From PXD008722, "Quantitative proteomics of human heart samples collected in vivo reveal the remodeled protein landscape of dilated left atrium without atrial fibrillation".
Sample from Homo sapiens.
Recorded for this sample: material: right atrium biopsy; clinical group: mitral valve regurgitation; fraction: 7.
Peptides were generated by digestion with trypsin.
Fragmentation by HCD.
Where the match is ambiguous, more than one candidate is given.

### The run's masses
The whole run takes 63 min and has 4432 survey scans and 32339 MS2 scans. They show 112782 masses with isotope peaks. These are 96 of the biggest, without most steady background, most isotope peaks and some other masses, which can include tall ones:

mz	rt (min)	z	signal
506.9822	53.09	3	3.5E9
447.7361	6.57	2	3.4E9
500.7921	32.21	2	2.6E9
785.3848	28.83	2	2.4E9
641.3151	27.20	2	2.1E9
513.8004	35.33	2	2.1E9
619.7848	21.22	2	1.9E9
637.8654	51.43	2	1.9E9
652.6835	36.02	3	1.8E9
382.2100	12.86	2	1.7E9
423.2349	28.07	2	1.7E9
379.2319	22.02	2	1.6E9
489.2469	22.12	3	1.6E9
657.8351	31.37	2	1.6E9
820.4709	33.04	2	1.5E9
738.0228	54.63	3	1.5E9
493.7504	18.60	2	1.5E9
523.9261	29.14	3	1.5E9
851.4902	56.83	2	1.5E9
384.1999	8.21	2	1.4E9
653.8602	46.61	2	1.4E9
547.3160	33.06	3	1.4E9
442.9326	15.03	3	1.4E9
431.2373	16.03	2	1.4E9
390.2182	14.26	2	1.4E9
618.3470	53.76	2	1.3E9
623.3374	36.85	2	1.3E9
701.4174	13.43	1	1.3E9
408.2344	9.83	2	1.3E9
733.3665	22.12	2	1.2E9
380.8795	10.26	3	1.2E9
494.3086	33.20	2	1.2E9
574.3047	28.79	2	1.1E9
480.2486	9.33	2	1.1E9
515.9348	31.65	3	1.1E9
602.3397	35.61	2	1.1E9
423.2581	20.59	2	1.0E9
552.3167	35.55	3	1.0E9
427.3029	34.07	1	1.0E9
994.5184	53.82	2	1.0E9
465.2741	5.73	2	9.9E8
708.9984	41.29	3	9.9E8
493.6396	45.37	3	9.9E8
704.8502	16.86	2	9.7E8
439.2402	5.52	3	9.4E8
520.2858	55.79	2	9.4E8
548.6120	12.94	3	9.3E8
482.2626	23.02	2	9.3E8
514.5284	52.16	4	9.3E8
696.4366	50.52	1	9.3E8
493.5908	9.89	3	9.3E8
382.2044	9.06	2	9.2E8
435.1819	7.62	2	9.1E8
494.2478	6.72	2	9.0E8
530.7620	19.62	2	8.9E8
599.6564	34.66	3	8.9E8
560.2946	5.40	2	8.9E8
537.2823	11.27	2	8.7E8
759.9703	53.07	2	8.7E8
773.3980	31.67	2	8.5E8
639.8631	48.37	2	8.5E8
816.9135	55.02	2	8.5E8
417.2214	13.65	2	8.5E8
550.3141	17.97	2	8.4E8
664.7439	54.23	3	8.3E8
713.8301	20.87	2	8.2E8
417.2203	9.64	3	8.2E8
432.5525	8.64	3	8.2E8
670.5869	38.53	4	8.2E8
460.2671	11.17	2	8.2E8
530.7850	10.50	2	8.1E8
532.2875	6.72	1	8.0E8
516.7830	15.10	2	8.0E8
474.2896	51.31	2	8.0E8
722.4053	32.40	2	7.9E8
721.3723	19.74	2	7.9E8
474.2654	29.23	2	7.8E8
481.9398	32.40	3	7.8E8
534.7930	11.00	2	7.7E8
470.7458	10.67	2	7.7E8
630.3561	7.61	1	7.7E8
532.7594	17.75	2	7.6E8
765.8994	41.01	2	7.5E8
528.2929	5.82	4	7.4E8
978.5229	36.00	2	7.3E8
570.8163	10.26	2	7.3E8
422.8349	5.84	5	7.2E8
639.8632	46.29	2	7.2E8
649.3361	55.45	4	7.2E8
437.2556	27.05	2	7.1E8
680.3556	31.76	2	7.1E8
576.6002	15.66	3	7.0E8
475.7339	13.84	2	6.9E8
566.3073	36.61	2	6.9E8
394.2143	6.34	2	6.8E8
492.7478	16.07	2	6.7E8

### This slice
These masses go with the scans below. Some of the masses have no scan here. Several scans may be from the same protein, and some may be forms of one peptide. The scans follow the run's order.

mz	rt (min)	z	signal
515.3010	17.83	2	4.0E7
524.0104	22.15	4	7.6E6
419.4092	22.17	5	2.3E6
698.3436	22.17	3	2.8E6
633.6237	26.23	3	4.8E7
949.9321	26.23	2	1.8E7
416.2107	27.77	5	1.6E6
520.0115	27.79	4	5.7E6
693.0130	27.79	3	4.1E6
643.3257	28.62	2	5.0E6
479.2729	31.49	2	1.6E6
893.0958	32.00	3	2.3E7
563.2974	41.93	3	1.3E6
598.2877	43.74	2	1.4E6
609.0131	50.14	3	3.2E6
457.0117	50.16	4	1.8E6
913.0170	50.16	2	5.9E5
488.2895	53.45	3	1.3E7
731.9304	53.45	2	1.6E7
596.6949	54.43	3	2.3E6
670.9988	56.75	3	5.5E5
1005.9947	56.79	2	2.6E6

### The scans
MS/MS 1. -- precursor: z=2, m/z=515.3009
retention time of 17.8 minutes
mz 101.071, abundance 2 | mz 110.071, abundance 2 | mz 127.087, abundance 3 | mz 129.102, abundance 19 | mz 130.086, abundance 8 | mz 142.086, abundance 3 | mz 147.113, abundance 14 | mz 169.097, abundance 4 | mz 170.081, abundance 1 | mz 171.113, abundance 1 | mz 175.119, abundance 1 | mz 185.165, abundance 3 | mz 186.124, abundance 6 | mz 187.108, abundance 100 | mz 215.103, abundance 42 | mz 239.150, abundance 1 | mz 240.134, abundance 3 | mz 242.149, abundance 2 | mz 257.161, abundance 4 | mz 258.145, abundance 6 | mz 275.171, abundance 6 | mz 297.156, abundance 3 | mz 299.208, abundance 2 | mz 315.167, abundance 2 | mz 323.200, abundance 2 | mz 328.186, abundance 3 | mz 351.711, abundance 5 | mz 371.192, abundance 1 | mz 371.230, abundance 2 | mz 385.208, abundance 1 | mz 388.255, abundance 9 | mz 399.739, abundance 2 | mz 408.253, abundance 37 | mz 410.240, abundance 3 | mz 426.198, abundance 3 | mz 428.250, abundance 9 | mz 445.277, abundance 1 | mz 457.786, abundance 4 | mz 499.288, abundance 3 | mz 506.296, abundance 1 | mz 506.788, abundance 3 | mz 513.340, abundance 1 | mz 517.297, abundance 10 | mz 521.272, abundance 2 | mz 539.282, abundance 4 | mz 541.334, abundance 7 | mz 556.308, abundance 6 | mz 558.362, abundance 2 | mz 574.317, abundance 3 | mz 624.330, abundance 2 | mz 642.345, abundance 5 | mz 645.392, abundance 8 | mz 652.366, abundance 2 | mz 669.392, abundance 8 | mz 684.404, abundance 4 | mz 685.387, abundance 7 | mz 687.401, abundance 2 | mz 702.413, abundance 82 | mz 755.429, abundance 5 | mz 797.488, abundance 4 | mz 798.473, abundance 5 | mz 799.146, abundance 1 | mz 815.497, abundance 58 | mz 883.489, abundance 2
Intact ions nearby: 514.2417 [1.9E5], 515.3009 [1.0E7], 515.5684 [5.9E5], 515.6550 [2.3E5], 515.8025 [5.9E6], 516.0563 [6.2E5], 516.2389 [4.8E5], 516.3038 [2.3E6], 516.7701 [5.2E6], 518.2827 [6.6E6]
Fragment annotation:
101.071: imm(Q)
129.102: y1-H2O
130.086: y1-NH3
147.113: y1
171.113: int. IG
186.124: int. GK
187.108: a2
215.103: b2
242.149: int. LQ
257.161: y2-H2O
258.145: y2-NH3
275.171: y2
297.156: int. GKE-H2O
299.208: int. IGK
315.167: int. GKE
323.200: y5²⁺
328.186: b3
351.711: y6²⁺
371.192: int. ELQ
371.230: y3-NH3
385.208: b4
388.255: y3
399.739: y7-NH3²⁺
408.253: y7²⁺
428.250: int. IGKE
457.786: y8²⁺
499.288: y4-H2O
506.296: prec-H2O²⁺
506.788: prec-NH3²⁺
517.297: y4
624.330: b6-H2O
642.345: b6
645.392: y5
684.404: y6-H2O
685.387: y6-NH3
702.413: y6
755.429: b7
797.488: y7-H2O
798.473: y7-NH3
815.497: y7
883.489: b8
Top candidate: DVIGKELQK
Conf.: firm
Protein: Isoform 3 of Xaa-Pro aminopeptidase 1 (XPNPEP1, Q9NQW7-3) (or a close relative)

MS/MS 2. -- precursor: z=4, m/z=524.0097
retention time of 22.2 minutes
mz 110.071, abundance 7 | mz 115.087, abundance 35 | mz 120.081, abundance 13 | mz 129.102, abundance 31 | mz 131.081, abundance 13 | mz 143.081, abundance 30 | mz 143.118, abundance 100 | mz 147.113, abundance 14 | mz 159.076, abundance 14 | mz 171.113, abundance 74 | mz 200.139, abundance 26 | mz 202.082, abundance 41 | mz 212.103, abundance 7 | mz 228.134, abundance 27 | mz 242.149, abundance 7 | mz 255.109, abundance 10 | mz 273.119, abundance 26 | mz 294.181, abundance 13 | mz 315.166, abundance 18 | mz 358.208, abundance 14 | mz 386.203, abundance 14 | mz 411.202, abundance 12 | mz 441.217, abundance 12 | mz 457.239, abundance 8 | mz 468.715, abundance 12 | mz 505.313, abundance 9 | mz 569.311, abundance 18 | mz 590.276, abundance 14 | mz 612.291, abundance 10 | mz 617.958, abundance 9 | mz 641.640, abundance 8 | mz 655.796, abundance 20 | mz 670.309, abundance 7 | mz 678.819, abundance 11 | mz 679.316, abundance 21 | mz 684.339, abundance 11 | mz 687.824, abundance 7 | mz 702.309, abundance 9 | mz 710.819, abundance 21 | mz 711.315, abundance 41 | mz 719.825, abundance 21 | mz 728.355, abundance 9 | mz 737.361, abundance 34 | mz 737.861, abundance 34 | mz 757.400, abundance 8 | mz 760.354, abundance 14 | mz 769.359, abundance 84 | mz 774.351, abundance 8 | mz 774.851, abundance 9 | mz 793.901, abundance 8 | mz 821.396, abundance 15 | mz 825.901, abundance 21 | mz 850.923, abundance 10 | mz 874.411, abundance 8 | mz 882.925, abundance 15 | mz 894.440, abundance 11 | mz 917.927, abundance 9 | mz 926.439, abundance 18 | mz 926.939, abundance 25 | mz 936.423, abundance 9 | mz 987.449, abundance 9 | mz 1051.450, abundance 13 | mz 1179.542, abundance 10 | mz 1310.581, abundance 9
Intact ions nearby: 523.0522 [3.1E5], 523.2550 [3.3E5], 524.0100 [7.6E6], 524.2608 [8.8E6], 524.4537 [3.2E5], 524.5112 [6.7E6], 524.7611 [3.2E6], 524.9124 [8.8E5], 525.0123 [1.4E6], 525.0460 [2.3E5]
Fragment annotation:
110.071: imm(H)
115.087: int. AA-CO
120.081: imm(F)
129.102: y1-H2O
131.081: int. AS-CO
143.081: int. AA
143.118: a2
147.113: y1
159.076: int. AS
171.113: b2
200.139: int. NI-CO
202.082: int. SN
228.134: int. NI
242.149: b3
255.109: int. ASN-H2O
273.119: int. ASN
294.181: y2
315.166: int. SNI
386.203: int. ASNI
411.202: y6²⁺
441.217: y3
468.715: y7²⁺
505.313: y4-CH4SO
569.311: y4
590.276: y9²⁺
617.958: y15³⁺
641.640: y16³⁺
655.796: y10²⁺
684.339: y5
687.824: y11-CH4SO²⁺
710.819: y11-H2O²⁺
711.315: y11-NH3²⁺
719.825: y11²⁺
737.361: y12-CH4SO²⁺
737.861: y12-CH4SO²⁺+i
757.400: y6-CH4SO
760.354: y12-H2O²⁺
769.359: y12²⁺
793.901: y13-CH4SO²⁺
821.396: y6
825.901: y13²⁺
850.923: y14-CH4SO²⁺
874.411: y14-NH3²⁺
882.925: y14²⁺
894.440: y15-CH4SO²⁺
917.927: y15-NH3²⁺
926.439: y15²⁺
926.939: y15²⁺+i
936.423: y7
987.449: y8-CH4SO
1051.450: y8
1179.542: y9
1310.581: y10
Top candidate: VAASNIVQMKDDHDKM(+15.99)FK
Conf.: firm
Protein: Proteasome subunit beta type-2 (PSMB2, P49721)

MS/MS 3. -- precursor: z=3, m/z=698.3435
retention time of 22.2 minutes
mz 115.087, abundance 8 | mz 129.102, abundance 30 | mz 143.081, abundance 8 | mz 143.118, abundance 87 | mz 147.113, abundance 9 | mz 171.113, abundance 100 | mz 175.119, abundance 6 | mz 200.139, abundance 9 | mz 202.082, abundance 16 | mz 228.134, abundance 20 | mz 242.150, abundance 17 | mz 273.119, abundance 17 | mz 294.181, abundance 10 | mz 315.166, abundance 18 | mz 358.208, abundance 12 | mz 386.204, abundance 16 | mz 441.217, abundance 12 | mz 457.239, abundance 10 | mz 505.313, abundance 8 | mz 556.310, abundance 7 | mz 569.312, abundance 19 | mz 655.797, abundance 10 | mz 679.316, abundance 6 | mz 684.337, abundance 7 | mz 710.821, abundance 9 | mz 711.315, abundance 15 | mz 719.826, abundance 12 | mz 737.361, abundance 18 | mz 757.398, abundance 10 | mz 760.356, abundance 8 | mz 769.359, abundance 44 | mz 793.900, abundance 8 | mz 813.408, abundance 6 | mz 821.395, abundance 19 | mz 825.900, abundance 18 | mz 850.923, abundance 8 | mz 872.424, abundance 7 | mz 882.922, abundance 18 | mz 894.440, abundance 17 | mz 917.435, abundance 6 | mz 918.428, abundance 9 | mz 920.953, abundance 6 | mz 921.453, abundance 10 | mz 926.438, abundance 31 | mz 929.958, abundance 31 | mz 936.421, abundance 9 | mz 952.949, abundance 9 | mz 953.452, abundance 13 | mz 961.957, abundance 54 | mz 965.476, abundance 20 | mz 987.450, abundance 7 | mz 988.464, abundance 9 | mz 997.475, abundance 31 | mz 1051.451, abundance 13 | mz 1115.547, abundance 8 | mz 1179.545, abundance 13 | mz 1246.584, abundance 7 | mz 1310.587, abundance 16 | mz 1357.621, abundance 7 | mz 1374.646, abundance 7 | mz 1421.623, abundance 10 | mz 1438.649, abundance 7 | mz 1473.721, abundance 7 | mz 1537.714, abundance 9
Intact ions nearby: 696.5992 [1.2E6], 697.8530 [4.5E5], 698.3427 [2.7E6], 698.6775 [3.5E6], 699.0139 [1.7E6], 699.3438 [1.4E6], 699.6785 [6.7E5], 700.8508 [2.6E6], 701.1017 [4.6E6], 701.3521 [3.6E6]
The same neutral mass as scan 2, in a different charge state and at about the same time. Recurring here: that scan's y9, y10, y10²⁺, y11²⁺, y12²⁺, y13²⁺, y14²⁺ and y15²⁺.
Fragment annotation:
115.087: int. AA-CO
129.102: y1-H2O
143.081: int. AA
143.118: a2
147.113: y1
171.113: b2
200.139: int. NI-CO
202.082: int. SN
228.134: int. NI
242.150: b3
273.119: int. ASN
294.181: y2
315.166: int. SNI
386.204: int. ASNI
441.217: y3
505.313: y4-CH4SO
556.310: b6
569.312: y4
655.797: y10²⁺
684.337: y5
710.821: y11-H2O²⁺
711.315: y11-NH3²⁺
719.826: y11²⁺
737.361: y12-CH4SO²⁺
757.398: y6-CH4SO
760.356: y12-H2O²⁺
769.359: y12²⁺
793.900: y13-CH4SO²⁺
821.395: y6
825.900: y13²⁺
850.923: y14-CH4SO²⁺
872.424: y7-CH4SO
882.922: y14²⁺
894.440: y15-CH4SO²⁺
917.435: y15-H2O²⁺
926.438: y15²⁺
929.958: y16-CH4SO²⁺
936.421: y7
952.949: y16-H2O²⁺
953.452: y16-NH3²⁺
961.957: y16²⁺
965.476: y17-CH4SO²⁺
987.450: y8-CH4SO
988.464: y17-H2O²⁺
997.475: y17²⁺
1051.451: y8
1115.547: y9-CH4SO
1179.545: y9
1246.584: y10-CH4SO
1310.587: y10
1374.646: y11-CH4SO
1421.623: y11-NH3
1438.649: y11
1473.721: y12-CH4SO
1537.714: y12
Top candidate: VAASNIVQMKDDHDKM(+15.99)FK
Conf.: firm
Protein: Proteasome subunit beta type-2 (PSMB2, P49721)

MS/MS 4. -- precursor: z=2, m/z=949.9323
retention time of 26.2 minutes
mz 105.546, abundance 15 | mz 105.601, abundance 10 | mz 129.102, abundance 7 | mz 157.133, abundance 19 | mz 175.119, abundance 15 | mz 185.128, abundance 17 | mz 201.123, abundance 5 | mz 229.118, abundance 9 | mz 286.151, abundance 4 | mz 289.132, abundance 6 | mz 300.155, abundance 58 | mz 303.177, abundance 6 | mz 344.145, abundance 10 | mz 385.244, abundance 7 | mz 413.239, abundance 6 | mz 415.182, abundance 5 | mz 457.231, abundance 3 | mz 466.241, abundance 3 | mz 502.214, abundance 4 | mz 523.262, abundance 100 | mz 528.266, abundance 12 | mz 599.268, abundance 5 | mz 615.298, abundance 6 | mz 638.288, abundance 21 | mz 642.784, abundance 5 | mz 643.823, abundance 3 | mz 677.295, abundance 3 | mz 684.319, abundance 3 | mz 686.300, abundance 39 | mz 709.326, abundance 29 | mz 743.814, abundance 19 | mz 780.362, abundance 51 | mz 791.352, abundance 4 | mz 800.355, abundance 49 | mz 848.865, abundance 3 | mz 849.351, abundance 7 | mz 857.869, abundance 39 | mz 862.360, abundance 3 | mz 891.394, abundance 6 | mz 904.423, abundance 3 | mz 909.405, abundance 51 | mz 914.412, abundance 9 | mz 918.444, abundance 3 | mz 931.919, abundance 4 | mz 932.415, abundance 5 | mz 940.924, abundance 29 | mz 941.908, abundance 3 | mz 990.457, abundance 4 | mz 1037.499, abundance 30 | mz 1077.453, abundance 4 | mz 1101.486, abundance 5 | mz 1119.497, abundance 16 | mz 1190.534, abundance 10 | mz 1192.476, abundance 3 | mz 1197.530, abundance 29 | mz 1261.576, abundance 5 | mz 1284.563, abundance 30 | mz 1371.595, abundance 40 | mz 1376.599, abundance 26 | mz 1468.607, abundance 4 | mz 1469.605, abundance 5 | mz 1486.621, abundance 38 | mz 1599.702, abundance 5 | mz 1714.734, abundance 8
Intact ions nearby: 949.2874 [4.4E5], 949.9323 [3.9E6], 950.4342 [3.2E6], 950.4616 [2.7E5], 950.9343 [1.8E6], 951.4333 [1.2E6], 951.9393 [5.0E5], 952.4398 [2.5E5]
Fragment annotation:
157.133: a2
175.119: y1
185.128: b2
201.123: int. LD-CO
229.118: int. LD
286.151: y2-NH3
289.132: int. C(+57.02)K
300.155: b3
303.177: y2
344.145: int. DLD
385.244: a4
413.239: b4
457.231: int. LDLD
466.241: y3
523.262: y4
528.266: b5
599.268: y10²⁺
615.298: b6
638.288: y5
642.784: y11²⁺
677.295: y12-H2O²⁺
684.319: b7-H2O
686.300: y12²⁺
709.326: y6
743.814: y13²⁺
780.362: y7
791.352: y14-H2O²⁺
800.355: y14²⁺
848.865: y15-H2O²⁺
849.351: y15-NH3²⁺
857.869: y15²⁺
862.360: b8
891.394: y8-H2O
909.405: y8
914.412: y16²⁺
940.924: prec-H2O²⁺
990.457: b9
1037.499: y9
1101.486: b10-H2O
1119.497: b10
1190.534: b11
1197.530: y10
1261.576: b12
1284.563: y11
1371.595: y12
1376.599: b13
1468.607: y13-H2O
1469.605: y13-NH3
1486.621: y13
1599.702: y14
1714.734: y15
Top candidate: ALDLDSSC(+57.02)KEAADGYQR
Conf.: firm
Protein: Stress-induced-phosphoprotein 1 (STIP1, P31948)

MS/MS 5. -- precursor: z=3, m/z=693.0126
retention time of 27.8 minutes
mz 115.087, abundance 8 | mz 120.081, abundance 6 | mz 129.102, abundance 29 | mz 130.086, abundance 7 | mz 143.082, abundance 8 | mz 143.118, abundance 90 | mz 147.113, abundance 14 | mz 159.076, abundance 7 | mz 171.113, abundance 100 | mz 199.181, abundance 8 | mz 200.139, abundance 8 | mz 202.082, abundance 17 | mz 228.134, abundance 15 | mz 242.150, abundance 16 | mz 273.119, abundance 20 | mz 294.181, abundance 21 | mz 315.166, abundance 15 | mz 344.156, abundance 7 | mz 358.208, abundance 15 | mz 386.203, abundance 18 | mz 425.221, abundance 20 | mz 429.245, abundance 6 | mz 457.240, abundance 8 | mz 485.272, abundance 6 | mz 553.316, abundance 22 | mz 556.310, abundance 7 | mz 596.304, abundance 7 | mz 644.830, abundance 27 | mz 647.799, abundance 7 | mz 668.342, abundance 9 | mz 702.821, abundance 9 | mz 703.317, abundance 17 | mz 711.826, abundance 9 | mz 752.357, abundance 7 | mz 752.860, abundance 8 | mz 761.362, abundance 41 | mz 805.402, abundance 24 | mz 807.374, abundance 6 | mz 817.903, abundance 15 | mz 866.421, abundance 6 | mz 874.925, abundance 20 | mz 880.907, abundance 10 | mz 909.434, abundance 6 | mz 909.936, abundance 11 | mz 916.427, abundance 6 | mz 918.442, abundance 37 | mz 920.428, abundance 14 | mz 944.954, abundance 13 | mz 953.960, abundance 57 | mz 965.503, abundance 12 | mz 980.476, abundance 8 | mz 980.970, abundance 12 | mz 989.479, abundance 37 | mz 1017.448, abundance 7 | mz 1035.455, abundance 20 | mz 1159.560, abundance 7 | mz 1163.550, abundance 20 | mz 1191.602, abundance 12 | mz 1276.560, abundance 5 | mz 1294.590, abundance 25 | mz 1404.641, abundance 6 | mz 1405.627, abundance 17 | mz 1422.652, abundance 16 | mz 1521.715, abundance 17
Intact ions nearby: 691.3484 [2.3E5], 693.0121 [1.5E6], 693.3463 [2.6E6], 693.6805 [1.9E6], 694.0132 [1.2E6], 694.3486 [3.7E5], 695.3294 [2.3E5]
Against scan 3, this peptide measures about 15.99 Da lighter. Recurring here: that scan's b2, b3, b6, y1 and y2. Shifted by that mass: scan 3's y3 to 425.221, y4 to 553.316, y5 to 668.342, y6 to 805.402, y7 to 920.428.
Fragment annotation:
115.087: int. AA-CO
120.081: imm(F)
129.102: y1-H2O
130.086: y1-NH3
143.082: int. AA
143.118: a2
147.113: y1
159.076: int. AS
171.113: b2
200.139: int. NI-CO
202.082: int. SN
228.134: int. NI
242.150: b3
273.119: int. ASN
294.181: y2
315.166: int. SNI
344.156: int. AASN
386.203: int. ASNI
425.221: y3
553.316: y4
556.310: b6
647.799: y10²⁺
668.342: y5
702.821: y11-H2O²⁺
703.317: y11-NH3²⁺
711.826: y11²⁺
752.357: y12-H2O²⁺
752.860: y12-H2O²⁺+i
761.362: y12²⁺
805.402: y6
817.903: y13²⁺
866.421: y14-NH3²⁺
874.925: y14²⁺
909.434: y15-H2O²⁺
909.936: y15-NH3²⁺
918.442: y15²⁺
920.428: y7
944.954: y16-H2O²⁺
953.960: y16²⁺
980.476: y17-H2O²⁺
980.970: y17-NH3²⁺
989.479: y17²⁺
1017.448: y8-H2O
1035.455: y8
1163.550: y9
1294.590: y10
1404.641: y11-H2O
1405.627: y11-NH3
1422.652: y11
1521.715: y12
Top candidate: VAASNIVQMKDDHDKMFK
Conf.: firm
Protein: Proteasome subunit beta type-2 (PSMB2, P49721)

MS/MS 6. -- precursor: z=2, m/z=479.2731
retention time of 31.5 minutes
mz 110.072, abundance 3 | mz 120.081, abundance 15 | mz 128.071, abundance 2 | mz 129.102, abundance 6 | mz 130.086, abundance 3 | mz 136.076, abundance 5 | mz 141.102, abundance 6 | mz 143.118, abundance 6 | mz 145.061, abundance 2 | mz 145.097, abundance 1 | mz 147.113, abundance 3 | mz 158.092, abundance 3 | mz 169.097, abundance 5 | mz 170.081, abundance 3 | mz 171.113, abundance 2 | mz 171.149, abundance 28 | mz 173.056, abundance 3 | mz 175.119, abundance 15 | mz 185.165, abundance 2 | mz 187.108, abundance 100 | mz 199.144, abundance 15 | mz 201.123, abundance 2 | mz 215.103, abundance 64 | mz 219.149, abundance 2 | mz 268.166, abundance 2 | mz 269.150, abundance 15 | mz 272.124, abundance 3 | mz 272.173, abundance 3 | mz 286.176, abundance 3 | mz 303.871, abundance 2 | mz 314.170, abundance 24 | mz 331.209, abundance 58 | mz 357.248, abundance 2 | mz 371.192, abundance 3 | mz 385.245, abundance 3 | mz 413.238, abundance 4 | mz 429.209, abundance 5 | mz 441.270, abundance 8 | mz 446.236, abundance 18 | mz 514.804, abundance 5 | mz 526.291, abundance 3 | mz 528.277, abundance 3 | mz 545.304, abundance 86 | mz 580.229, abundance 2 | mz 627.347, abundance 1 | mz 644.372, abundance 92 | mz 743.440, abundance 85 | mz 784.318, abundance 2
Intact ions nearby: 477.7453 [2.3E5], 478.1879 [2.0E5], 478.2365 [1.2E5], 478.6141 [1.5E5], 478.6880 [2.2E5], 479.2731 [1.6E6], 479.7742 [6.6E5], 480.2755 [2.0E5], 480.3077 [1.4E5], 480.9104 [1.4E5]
Fragment annotation:
145.061: int. DG-CO
158.092: y1-NH3
171.149: int. VV-CO
173.056: int. DG
175.119: y1
187.108: a2
199.144: int. VV
215.103: b2
272.124: int. VDG
286.176: a3
314.170: b3
331.209: y3
371.192: int. VVDG
385.245: a4
413.238: b4
429.209: y4-NH3
446.236: y4
528.277: y5-NH3
545.304: y5
644.372: y6
743.440: y7
Top candidate: N(+0.98)VVVVDGVR
Conf.: firm
Protein: Trifunctional enzyme subunit beta, mitochondrial (HADHB, P55084)

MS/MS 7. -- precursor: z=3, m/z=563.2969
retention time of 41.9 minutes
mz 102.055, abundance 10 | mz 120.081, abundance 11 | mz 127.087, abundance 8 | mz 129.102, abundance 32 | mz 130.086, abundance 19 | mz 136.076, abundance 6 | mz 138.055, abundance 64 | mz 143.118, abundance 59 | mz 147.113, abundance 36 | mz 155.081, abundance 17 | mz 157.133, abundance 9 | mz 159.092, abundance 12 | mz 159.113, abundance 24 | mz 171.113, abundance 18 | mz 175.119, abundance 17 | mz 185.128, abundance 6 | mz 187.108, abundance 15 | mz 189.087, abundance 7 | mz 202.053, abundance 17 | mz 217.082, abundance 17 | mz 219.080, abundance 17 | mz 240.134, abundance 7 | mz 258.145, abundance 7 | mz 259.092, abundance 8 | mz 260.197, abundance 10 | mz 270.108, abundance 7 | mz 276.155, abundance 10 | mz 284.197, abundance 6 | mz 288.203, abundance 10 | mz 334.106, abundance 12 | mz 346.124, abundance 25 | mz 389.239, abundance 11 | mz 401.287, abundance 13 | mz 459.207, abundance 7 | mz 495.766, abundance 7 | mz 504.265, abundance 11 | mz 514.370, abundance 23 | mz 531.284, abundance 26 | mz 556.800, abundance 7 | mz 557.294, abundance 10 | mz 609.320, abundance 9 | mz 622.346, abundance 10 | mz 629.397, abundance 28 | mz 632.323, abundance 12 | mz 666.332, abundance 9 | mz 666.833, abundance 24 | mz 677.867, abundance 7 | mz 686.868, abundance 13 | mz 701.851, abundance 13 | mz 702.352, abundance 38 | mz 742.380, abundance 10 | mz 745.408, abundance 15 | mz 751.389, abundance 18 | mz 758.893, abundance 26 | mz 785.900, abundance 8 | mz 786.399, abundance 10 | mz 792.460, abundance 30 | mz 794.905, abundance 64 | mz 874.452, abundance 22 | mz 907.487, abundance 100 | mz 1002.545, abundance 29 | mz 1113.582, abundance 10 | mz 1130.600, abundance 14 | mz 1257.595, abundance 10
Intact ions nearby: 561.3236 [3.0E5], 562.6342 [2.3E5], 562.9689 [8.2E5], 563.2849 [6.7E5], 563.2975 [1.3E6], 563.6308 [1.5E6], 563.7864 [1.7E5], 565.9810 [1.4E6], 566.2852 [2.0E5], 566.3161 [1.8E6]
Fragment annotation:
102.055: imm(E)
129.102: y1-H2O
130.086: y1-NH3
147.113: y1
159.113: a2
187.108: b2
258.145: y2-H2O
276.155: y2
346.124: int. SEE
389.239: y3
459.207: int. SEEI
504.265: y4
556.800: y9-H2O²⁺
557.294: prec-H2O³⁺
622.346: y10²⁺
632.323: y5
677.867: y11-H2O²⁺
686.868: y11²⁺
742.380: y12-H2O²⁺
745.408: y6
751.389: y12²⁺
785.900: y13-H2O²⁺
786.399: y13-NH3²⁺
794.905: y13²⁺
874.452: y7
1002.545: y8
1113.582: y9-NH3
1130.600: y9
Top candidate: VSEEIQKEIQDLEK
Conf.: firm
Protein: Intermembrane lipid transfer protein VPS13C (VPS13C, Q709C8)
Likely interfering peptide: AM(+15.99)DYDLLLR, 2+, precursor 563.29. Ions: y1 175.119, b2 219.080, y2 288.203, b3 334.106, y3 401.287, y4 514.370, y5 629.397, y6 792.460, y7 907.487

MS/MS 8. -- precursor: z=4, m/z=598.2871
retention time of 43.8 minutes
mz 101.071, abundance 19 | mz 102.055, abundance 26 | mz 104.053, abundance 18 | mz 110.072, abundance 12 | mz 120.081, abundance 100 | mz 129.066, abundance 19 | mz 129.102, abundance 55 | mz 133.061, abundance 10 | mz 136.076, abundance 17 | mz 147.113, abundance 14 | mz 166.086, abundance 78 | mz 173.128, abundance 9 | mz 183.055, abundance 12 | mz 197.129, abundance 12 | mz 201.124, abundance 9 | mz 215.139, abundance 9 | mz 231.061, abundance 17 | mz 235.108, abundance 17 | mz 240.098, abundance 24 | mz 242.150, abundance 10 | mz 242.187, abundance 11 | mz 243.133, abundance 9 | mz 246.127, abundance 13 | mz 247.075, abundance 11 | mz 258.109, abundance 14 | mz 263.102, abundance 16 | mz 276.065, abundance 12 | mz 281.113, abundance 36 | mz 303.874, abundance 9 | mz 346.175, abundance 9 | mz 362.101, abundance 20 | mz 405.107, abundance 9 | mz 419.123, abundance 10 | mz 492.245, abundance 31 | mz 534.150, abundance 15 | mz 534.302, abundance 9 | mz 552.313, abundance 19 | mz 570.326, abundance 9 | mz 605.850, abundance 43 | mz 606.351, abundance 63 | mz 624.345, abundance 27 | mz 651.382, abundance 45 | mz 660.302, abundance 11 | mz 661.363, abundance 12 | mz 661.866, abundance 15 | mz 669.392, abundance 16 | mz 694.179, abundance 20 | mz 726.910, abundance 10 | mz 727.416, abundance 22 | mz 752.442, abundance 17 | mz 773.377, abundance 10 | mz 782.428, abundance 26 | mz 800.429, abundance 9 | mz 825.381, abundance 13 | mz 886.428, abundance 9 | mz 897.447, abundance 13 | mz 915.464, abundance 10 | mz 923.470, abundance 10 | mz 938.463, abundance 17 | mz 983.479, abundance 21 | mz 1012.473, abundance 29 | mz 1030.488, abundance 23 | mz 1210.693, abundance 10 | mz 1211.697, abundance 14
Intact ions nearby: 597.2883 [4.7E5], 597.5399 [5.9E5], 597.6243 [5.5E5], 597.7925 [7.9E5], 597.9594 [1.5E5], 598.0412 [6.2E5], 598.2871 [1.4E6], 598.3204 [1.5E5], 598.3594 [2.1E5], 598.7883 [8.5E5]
Fragment annotation:
102.055: imm(E)
120.081: imm(F)
129.102: y1-H2O
136.076: imm(Y)
147.113: y1
276.065: b2
346.175: int. PTF
405.107: b3
419.123: int. C(+57.02)EE
534.150: b4
605.850: y10²⁺
606.351: y10²⁺+i
624.345: y5
661.363: y11-H2O²⁺
661.866: y11-H2O²⁺+i
694.179: b5
726.910: y12²⁺
727.416: y12²⁺+i
752.442: y6
782.428: y13-H2O²⁺
1210.693: y10
1211.697: y10+i
Top candidate: DC(+57.02)EEC(+57.02)IQ(+0.98)LEPTFIKGYTRK as its M+2 isotope
Conf.: good
Protein: Stress-induced-phosphoprotein 1 (STIP1, P31948)

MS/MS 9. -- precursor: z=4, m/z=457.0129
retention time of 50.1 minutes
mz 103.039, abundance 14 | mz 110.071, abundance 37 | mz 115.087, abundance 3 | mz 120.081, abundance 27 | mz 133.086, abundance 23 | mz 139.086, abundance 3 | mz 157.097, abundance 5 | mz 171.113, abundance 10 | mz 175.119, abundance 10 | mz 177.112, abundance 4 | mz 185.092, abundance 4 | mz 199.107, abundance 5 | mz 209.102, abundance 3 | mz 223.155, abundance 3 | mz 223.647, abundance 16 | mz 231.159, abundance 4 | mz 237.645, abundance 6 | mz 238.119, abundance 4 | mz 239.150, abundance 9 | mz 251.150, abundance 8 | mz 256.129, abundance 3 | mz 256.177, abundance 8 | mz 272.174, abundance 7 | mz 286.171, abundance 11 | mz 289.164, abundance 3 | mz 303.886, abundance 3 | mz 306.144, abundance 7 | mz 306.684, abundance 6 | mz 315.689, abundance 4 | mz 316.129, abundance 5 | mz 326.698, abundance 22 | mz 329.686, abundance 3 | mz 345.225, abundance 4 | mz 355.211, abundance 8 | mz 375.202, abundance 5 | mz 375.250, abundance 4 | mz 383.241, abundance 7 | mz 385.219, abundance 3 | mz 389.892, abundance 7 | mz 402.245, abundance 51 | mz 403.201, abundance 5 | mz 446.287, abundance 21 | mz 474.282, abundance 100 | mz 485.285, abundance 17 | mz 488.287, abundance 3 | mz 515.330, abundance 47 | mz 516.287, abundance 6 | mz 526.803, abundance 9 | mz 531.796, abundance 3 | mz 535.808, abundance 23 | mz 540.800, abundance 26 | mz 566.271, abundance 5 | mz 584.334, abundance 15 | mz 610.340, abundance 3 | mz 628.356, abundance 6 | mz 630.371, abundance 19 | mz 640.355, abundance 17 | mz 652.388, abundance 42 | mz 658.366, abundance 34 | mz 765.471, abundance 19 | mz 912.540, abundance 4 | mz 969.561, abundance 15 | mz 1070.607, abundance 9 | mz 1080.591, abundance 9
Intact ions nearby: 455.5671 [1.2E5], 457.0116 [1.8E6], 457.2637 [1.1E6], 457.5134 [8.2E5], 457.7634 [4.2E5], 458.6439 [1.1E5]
Fragment annotation:
110.071: imm(H)
120.081: b2-NH3²⁺
157.097: int. PS-CO
171.113: int. LG
175.119: y1
185.092: int. PS
199.107: int. PT
223.155: int. LH-CO
237.645: b4²⁺
238.119: int. APS-H2O
239.150: b2-NH3
251.150: int. LH
256.129: int. APS
256.177: b2
286.171: b5²⁺
306.144: int. TGF
326.698: y6²⁺
329.686: b6²⁺
345.225: y3
375.250: a3
383.241: y7²⁺
385.219: y4-NH3
389.892: y11³⁺
402.245: y4
446.287: a4
474.282: b4
485.285: y9²⁺
515.330: y5
526.803: y10-H2O²⁺
535.808: y10²⁺
584.334: y11²⁺
630.371: a6
640.355: b6-H2O
652.388: y6
658.366: b6
765.471: y7
912.540: y8
969.561: y9
1070.607: y10
Top candidate: VRFAPSPTGFLHLGGLR
Conf.: firm
Protein: Nondiscriminating glutamyl-tRNA synthetase EARS2, mitochondrial (EARS2, Q5JPH6)

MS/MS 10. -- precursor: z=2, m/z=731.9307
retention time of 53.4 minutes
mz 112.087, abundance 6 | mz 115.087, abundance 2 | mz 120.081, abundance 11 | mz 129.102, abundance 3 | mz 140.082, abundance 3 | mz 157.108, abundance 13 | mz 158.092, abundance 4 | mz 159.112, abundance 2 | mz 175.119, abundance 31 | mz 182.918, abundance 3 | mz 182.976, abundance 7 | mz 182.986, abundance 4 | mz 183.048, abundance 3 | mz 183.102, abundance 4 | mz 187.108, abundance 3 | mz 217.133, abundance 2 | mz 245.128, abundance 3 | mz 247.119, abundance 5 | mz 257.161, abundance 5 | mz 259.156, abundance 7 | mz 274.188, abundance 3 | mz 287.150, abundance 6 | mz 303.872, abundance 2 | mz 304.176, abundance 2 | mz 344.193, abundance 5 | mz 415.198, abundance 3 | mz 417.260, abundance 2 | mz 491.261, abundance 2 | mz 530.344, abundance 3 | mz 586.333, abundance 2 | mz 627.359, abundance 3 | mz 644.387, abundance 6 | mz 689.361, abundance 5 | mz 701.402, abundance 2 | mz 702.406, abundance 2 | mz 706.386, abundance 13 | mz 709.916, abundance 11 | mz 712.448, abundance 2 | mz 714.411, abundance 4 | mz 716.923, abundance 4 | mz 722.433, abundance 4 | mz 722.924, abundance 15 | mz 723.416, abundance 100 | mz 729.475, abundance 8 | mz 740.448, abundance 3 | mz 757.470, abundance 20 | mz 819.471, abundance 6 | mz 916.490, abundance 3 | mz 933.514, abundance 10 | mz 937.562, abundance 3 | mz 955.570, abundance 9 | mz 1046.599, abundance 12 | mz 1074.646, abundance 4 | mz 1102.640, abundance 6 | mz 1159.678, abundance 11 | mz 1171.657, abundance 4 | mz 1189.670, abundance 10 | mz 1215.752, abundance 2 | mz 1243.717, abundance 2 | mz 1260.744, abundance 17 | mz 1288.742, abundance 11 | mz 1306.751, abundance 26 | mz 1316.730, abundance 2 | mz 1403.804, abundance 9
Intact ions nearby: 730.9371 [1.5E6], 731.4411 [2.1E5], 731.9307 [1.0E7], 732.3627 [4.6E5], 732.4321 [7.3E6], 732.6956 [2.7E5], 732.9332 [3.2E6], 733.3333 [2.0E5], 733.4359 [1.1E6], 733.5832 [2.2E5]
Fragment annotation:
112.087: imm(R-NH3)
120.081: imm(F)
157.108: y1-H2O
158.092: y1-NH3
159.112: int. SV-CO
175.119: y1
187.108: int. SV
257.161: y2-NH3
274.188: y2
287.150: b2-NH3
304.176: b2
344.193: y3-NH3
417.260: b3
491.261: y4-NH3
530.344: b4
586.333: b10-H2O²⁺
627.359: b5-NH3
644.387: b5
689.361: y6-NH3
706.386: y6
722.924: prec-H2O²⁺
723.416: prec-NH3²⁺
729.475: a6
740.448: b6-NH3
757.470: b6
819.471: y7
916.490: y8-NH3
933.514: y8
937.562: b8-H2O
955.570: b8
1046.599: y9
1074.646: a9
1102.640: b9
1159.678: y10
1171.657: b10-H2O
1189.670: b10
1260.744: a11
1288.742: b11
1306.751: y11
Top candidate: RFILNLPTFSVR
Conf.: firm
Protein: Proteasome subunit beta type-2 (PSMB2, P49721)

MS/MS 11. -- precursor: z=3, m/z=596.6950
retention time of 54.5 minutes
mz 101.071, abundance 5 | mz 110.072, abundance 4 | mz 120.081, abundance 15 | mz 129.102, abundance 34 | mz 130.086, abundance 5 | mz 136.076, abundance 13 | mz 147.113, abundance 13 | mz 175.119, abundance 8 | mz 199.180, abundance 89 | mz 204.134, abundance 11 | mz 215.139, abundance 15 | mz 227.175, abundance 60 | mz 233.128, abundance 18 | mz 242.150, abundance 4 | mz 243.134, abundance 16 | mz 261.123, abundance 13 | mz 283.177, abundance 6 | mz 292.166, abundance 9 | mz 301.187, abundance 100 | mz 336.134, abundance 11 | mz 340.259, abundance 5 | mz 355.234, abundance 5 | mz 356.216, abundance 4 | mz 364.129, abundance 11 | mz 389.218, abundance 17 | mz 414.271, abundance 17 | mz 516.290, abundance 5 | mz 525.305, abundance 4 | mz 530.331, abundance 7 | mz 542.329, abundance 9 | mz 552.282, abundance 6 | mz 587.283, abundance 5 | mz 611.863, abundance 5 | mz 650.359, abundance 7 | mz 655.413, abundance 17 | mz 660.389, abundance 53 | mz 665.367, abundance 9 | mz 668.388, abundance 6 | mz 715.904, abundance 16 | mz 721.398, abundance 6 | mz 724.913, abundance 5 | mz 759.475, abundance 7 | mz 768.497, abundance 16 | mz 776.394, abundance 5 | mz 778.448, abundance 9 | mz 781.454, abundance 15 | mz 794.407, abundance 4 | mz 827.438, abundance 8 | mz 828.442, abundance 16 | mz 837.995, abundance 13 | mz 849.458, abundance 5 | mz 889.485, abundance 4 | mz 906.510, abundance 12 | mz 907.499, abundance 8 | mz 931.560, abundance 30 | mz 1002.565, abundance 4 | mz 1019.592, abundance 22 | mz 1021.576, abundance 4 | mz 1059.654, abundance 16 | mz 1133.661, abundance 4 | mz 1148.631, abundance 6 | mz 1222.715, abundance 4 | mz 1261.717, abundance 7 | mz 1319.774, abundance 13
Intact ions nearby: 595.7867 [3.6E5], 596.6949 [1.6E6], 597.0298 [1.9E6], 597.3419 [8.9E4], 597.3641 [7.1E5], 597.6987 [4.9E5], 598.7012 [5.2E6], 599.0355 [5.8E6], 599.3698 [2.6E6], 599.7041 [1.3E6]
Fragment annotation:
101.071: imm(Q)
129.102: y1-H2O
130.086: y1-NH3
136.076: imm(Y)
147.113: y1
199.180: a2
204.134: y2
215.139: int. LE-CO
227.175: b2
233.128: int. PY-CO
242.150: int. LQ
243.134: int. LE
261.123: int. PY
283.177: y3-H2O
292.166: int. YK
301.187: y3
340.259: b3
355.234: int. LLQ
356.216: int. LLE
389.218: int. PYK
414.271: y4
525.305: y5-NH3
530.331: y9²⁺
542.329: y5
552.282: int. PYKY
611.863: y10²⁺
655.413: y6
660.389: y11²⁺
665.367: int. PYKYL
715.904: y12-H2O²⁺
724.913: y12²⁺
768.497: y7
778.448: int. PYKYLL
781.454: y13²⁺
837.995: y14²⁺
931.560: y8
1002.565: b8-H2O
1059.654: y9
1133.661: b9
1222.715: y10
1319.774: y11
Top candidate: ILLEPYKYLLQLPGK
Conf.: firm
Protein: Geranylgeranyl pyrophosphate synthase (GGPS1, O95749)

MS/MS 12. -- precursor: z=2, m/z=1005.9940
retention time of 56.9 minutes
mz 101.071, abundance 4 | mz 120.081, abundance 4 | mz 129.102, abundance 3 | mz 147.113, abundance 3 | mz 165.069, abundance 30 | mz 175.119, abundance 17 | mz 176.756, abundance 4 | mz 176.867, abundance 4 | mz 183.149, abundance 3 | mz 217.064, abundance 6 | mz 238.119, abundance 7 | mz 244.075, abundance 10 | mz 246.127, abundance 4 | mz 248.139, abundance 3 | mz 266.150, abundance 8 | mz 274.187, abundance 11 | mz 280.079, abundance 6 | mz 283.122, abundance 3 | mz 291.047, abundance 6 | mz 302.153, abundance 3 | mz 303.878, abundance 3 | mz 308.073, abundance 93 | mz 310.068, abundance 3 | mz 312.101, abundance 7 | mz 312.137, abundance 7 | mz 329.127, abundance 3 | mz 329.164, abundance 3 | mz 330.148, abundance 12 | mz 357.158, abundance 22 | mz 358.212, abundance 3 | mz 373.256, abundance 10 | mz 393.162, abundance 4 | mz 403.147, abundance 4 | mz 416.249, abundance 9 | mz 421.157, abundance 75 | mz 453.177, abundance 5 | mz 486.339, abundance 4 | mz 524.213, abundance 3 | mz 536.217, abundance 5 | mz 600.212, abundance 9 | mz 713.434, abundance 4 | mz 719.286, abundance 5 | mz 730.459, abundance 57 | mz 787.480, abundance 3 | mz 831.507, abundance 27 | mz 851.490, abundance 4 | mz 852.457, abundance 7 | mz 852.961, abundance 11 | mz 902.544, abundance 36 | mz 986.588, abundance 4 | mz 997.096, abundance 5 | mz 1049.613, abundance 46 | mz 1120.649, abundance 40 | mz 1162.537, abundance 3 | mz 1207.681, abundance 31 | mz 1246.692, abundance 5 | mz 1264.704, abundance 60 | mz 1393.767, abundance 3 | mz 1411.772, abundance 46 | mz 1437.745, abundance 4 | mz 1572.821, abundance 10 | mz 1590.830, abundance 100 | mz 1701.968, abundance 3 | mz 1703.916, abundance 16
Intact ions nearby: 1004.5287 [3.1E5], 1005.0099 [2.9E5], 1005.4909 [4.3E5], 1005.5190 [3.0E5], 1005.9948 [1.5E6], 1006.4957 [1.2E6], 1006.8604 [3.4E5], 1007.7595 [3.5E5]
Fragment annotation:
120.081: imm(F)
175.119: y1
274.187: y2
358.212: int. PFL
373.256: y3
486.339: y4
600.212: b4
713.434: y6-NH3
730.459: y6
831.507: y7
902.544: y8
1049.613: y9
1120.649: y10
1207.681: y11
1246.692: y12-H2O
1264.704: y12
1393.767: y13-H2O
1411.772: y13
Top candidate: M(+31.99)C(+57.02)LYFGSAFATPFLVVR
Conf.: good
Protein: Cytochrome c oxidase subunit 7C, mitochondrial (COX7C, P15954)

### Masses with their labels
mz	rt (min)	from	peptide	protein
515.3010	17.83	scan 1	DVIGKELQK	XPNPEP1 (or a close relative)
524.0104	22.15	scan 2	VAASNIVQMKDDHDKM(+15.99)FK	PSMB2
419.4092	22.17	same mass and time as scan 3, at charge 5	VAASNIVQMKDDHDKM(+15.99)FK	PSMB2
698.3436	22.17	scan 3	VAASNIVQMKDDHDKM(+15.99)FK	PSMB2
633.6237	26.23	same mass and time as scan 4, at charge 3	ALDLDSSC(+57.02)KEAADGYQR	STIP1
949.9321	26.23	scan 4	ALDLDSSC(+57.02)KEAADGYQR	STIP1
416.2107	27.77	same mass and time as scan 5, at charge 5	VAASNIVQMKDDHDKMFK	PSMB2
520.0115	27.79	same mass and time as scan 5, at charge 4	VAASNIVQMKDDHDKMFK	PSMB2
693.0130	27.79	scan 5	VAASNIVQMKDDHDKMFK	PSMB2
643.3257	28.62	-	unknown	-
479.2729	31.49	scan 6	N(+0.98)VVVVDGVR	HADHB
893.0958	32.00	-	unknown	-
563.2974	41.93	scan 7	VSEEIQKEIQDLEK	VPS13C
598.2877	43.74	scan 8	DC(+57.02)EEC(+57.02)IQ(+0.98)LEPTFIKGYTRK as its M+2 isotope	STIP1
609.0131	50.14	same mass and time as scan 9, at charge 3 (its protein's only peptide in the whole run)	VRFAPSPTGFLHLGGLR	EARS2 (rests on one peptide)
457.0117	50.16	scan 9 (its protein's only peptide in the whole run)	VRFAPSPTGFLHLGGLR	EARS2 (rests on one peptide)
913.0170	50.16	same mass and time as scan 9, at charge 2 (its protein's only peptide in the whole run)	VRFAPSPTGFLHLGGLR	EARS2 (rests on one peptide)
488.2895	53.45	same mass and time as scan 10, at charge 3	RFILNLPTFSVR	PSMB2
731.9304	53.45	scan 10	RFILNLPTFSVR	PSMB2
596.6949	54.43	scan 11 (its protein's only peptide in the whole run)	ILLEPYKYLLQLPGK	GGPS1 (rests on one peptide)
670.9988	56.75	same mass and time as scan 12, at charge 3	M(+31.99)C(+57.02)LYFGSAFATPFLVVR	COX7C
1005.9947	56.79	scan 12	M(+31.99)C(+57.02)LYFGSAFATPFLVVR	COX7C

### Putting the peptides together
- Scans 2, 3, 5 and 10: 2 peptides of Proteasome subunit beta type-2 (PSMB2, P49721). These scans cover residues 20-37 and 170-181 of its 201 residues.
- Scans 4 and 8: 2 peptides of Stress-induced-phosphoprotein 1 (STIP1, P31948). These scans cover residues 416-434 and 454-470 of its 543 residues.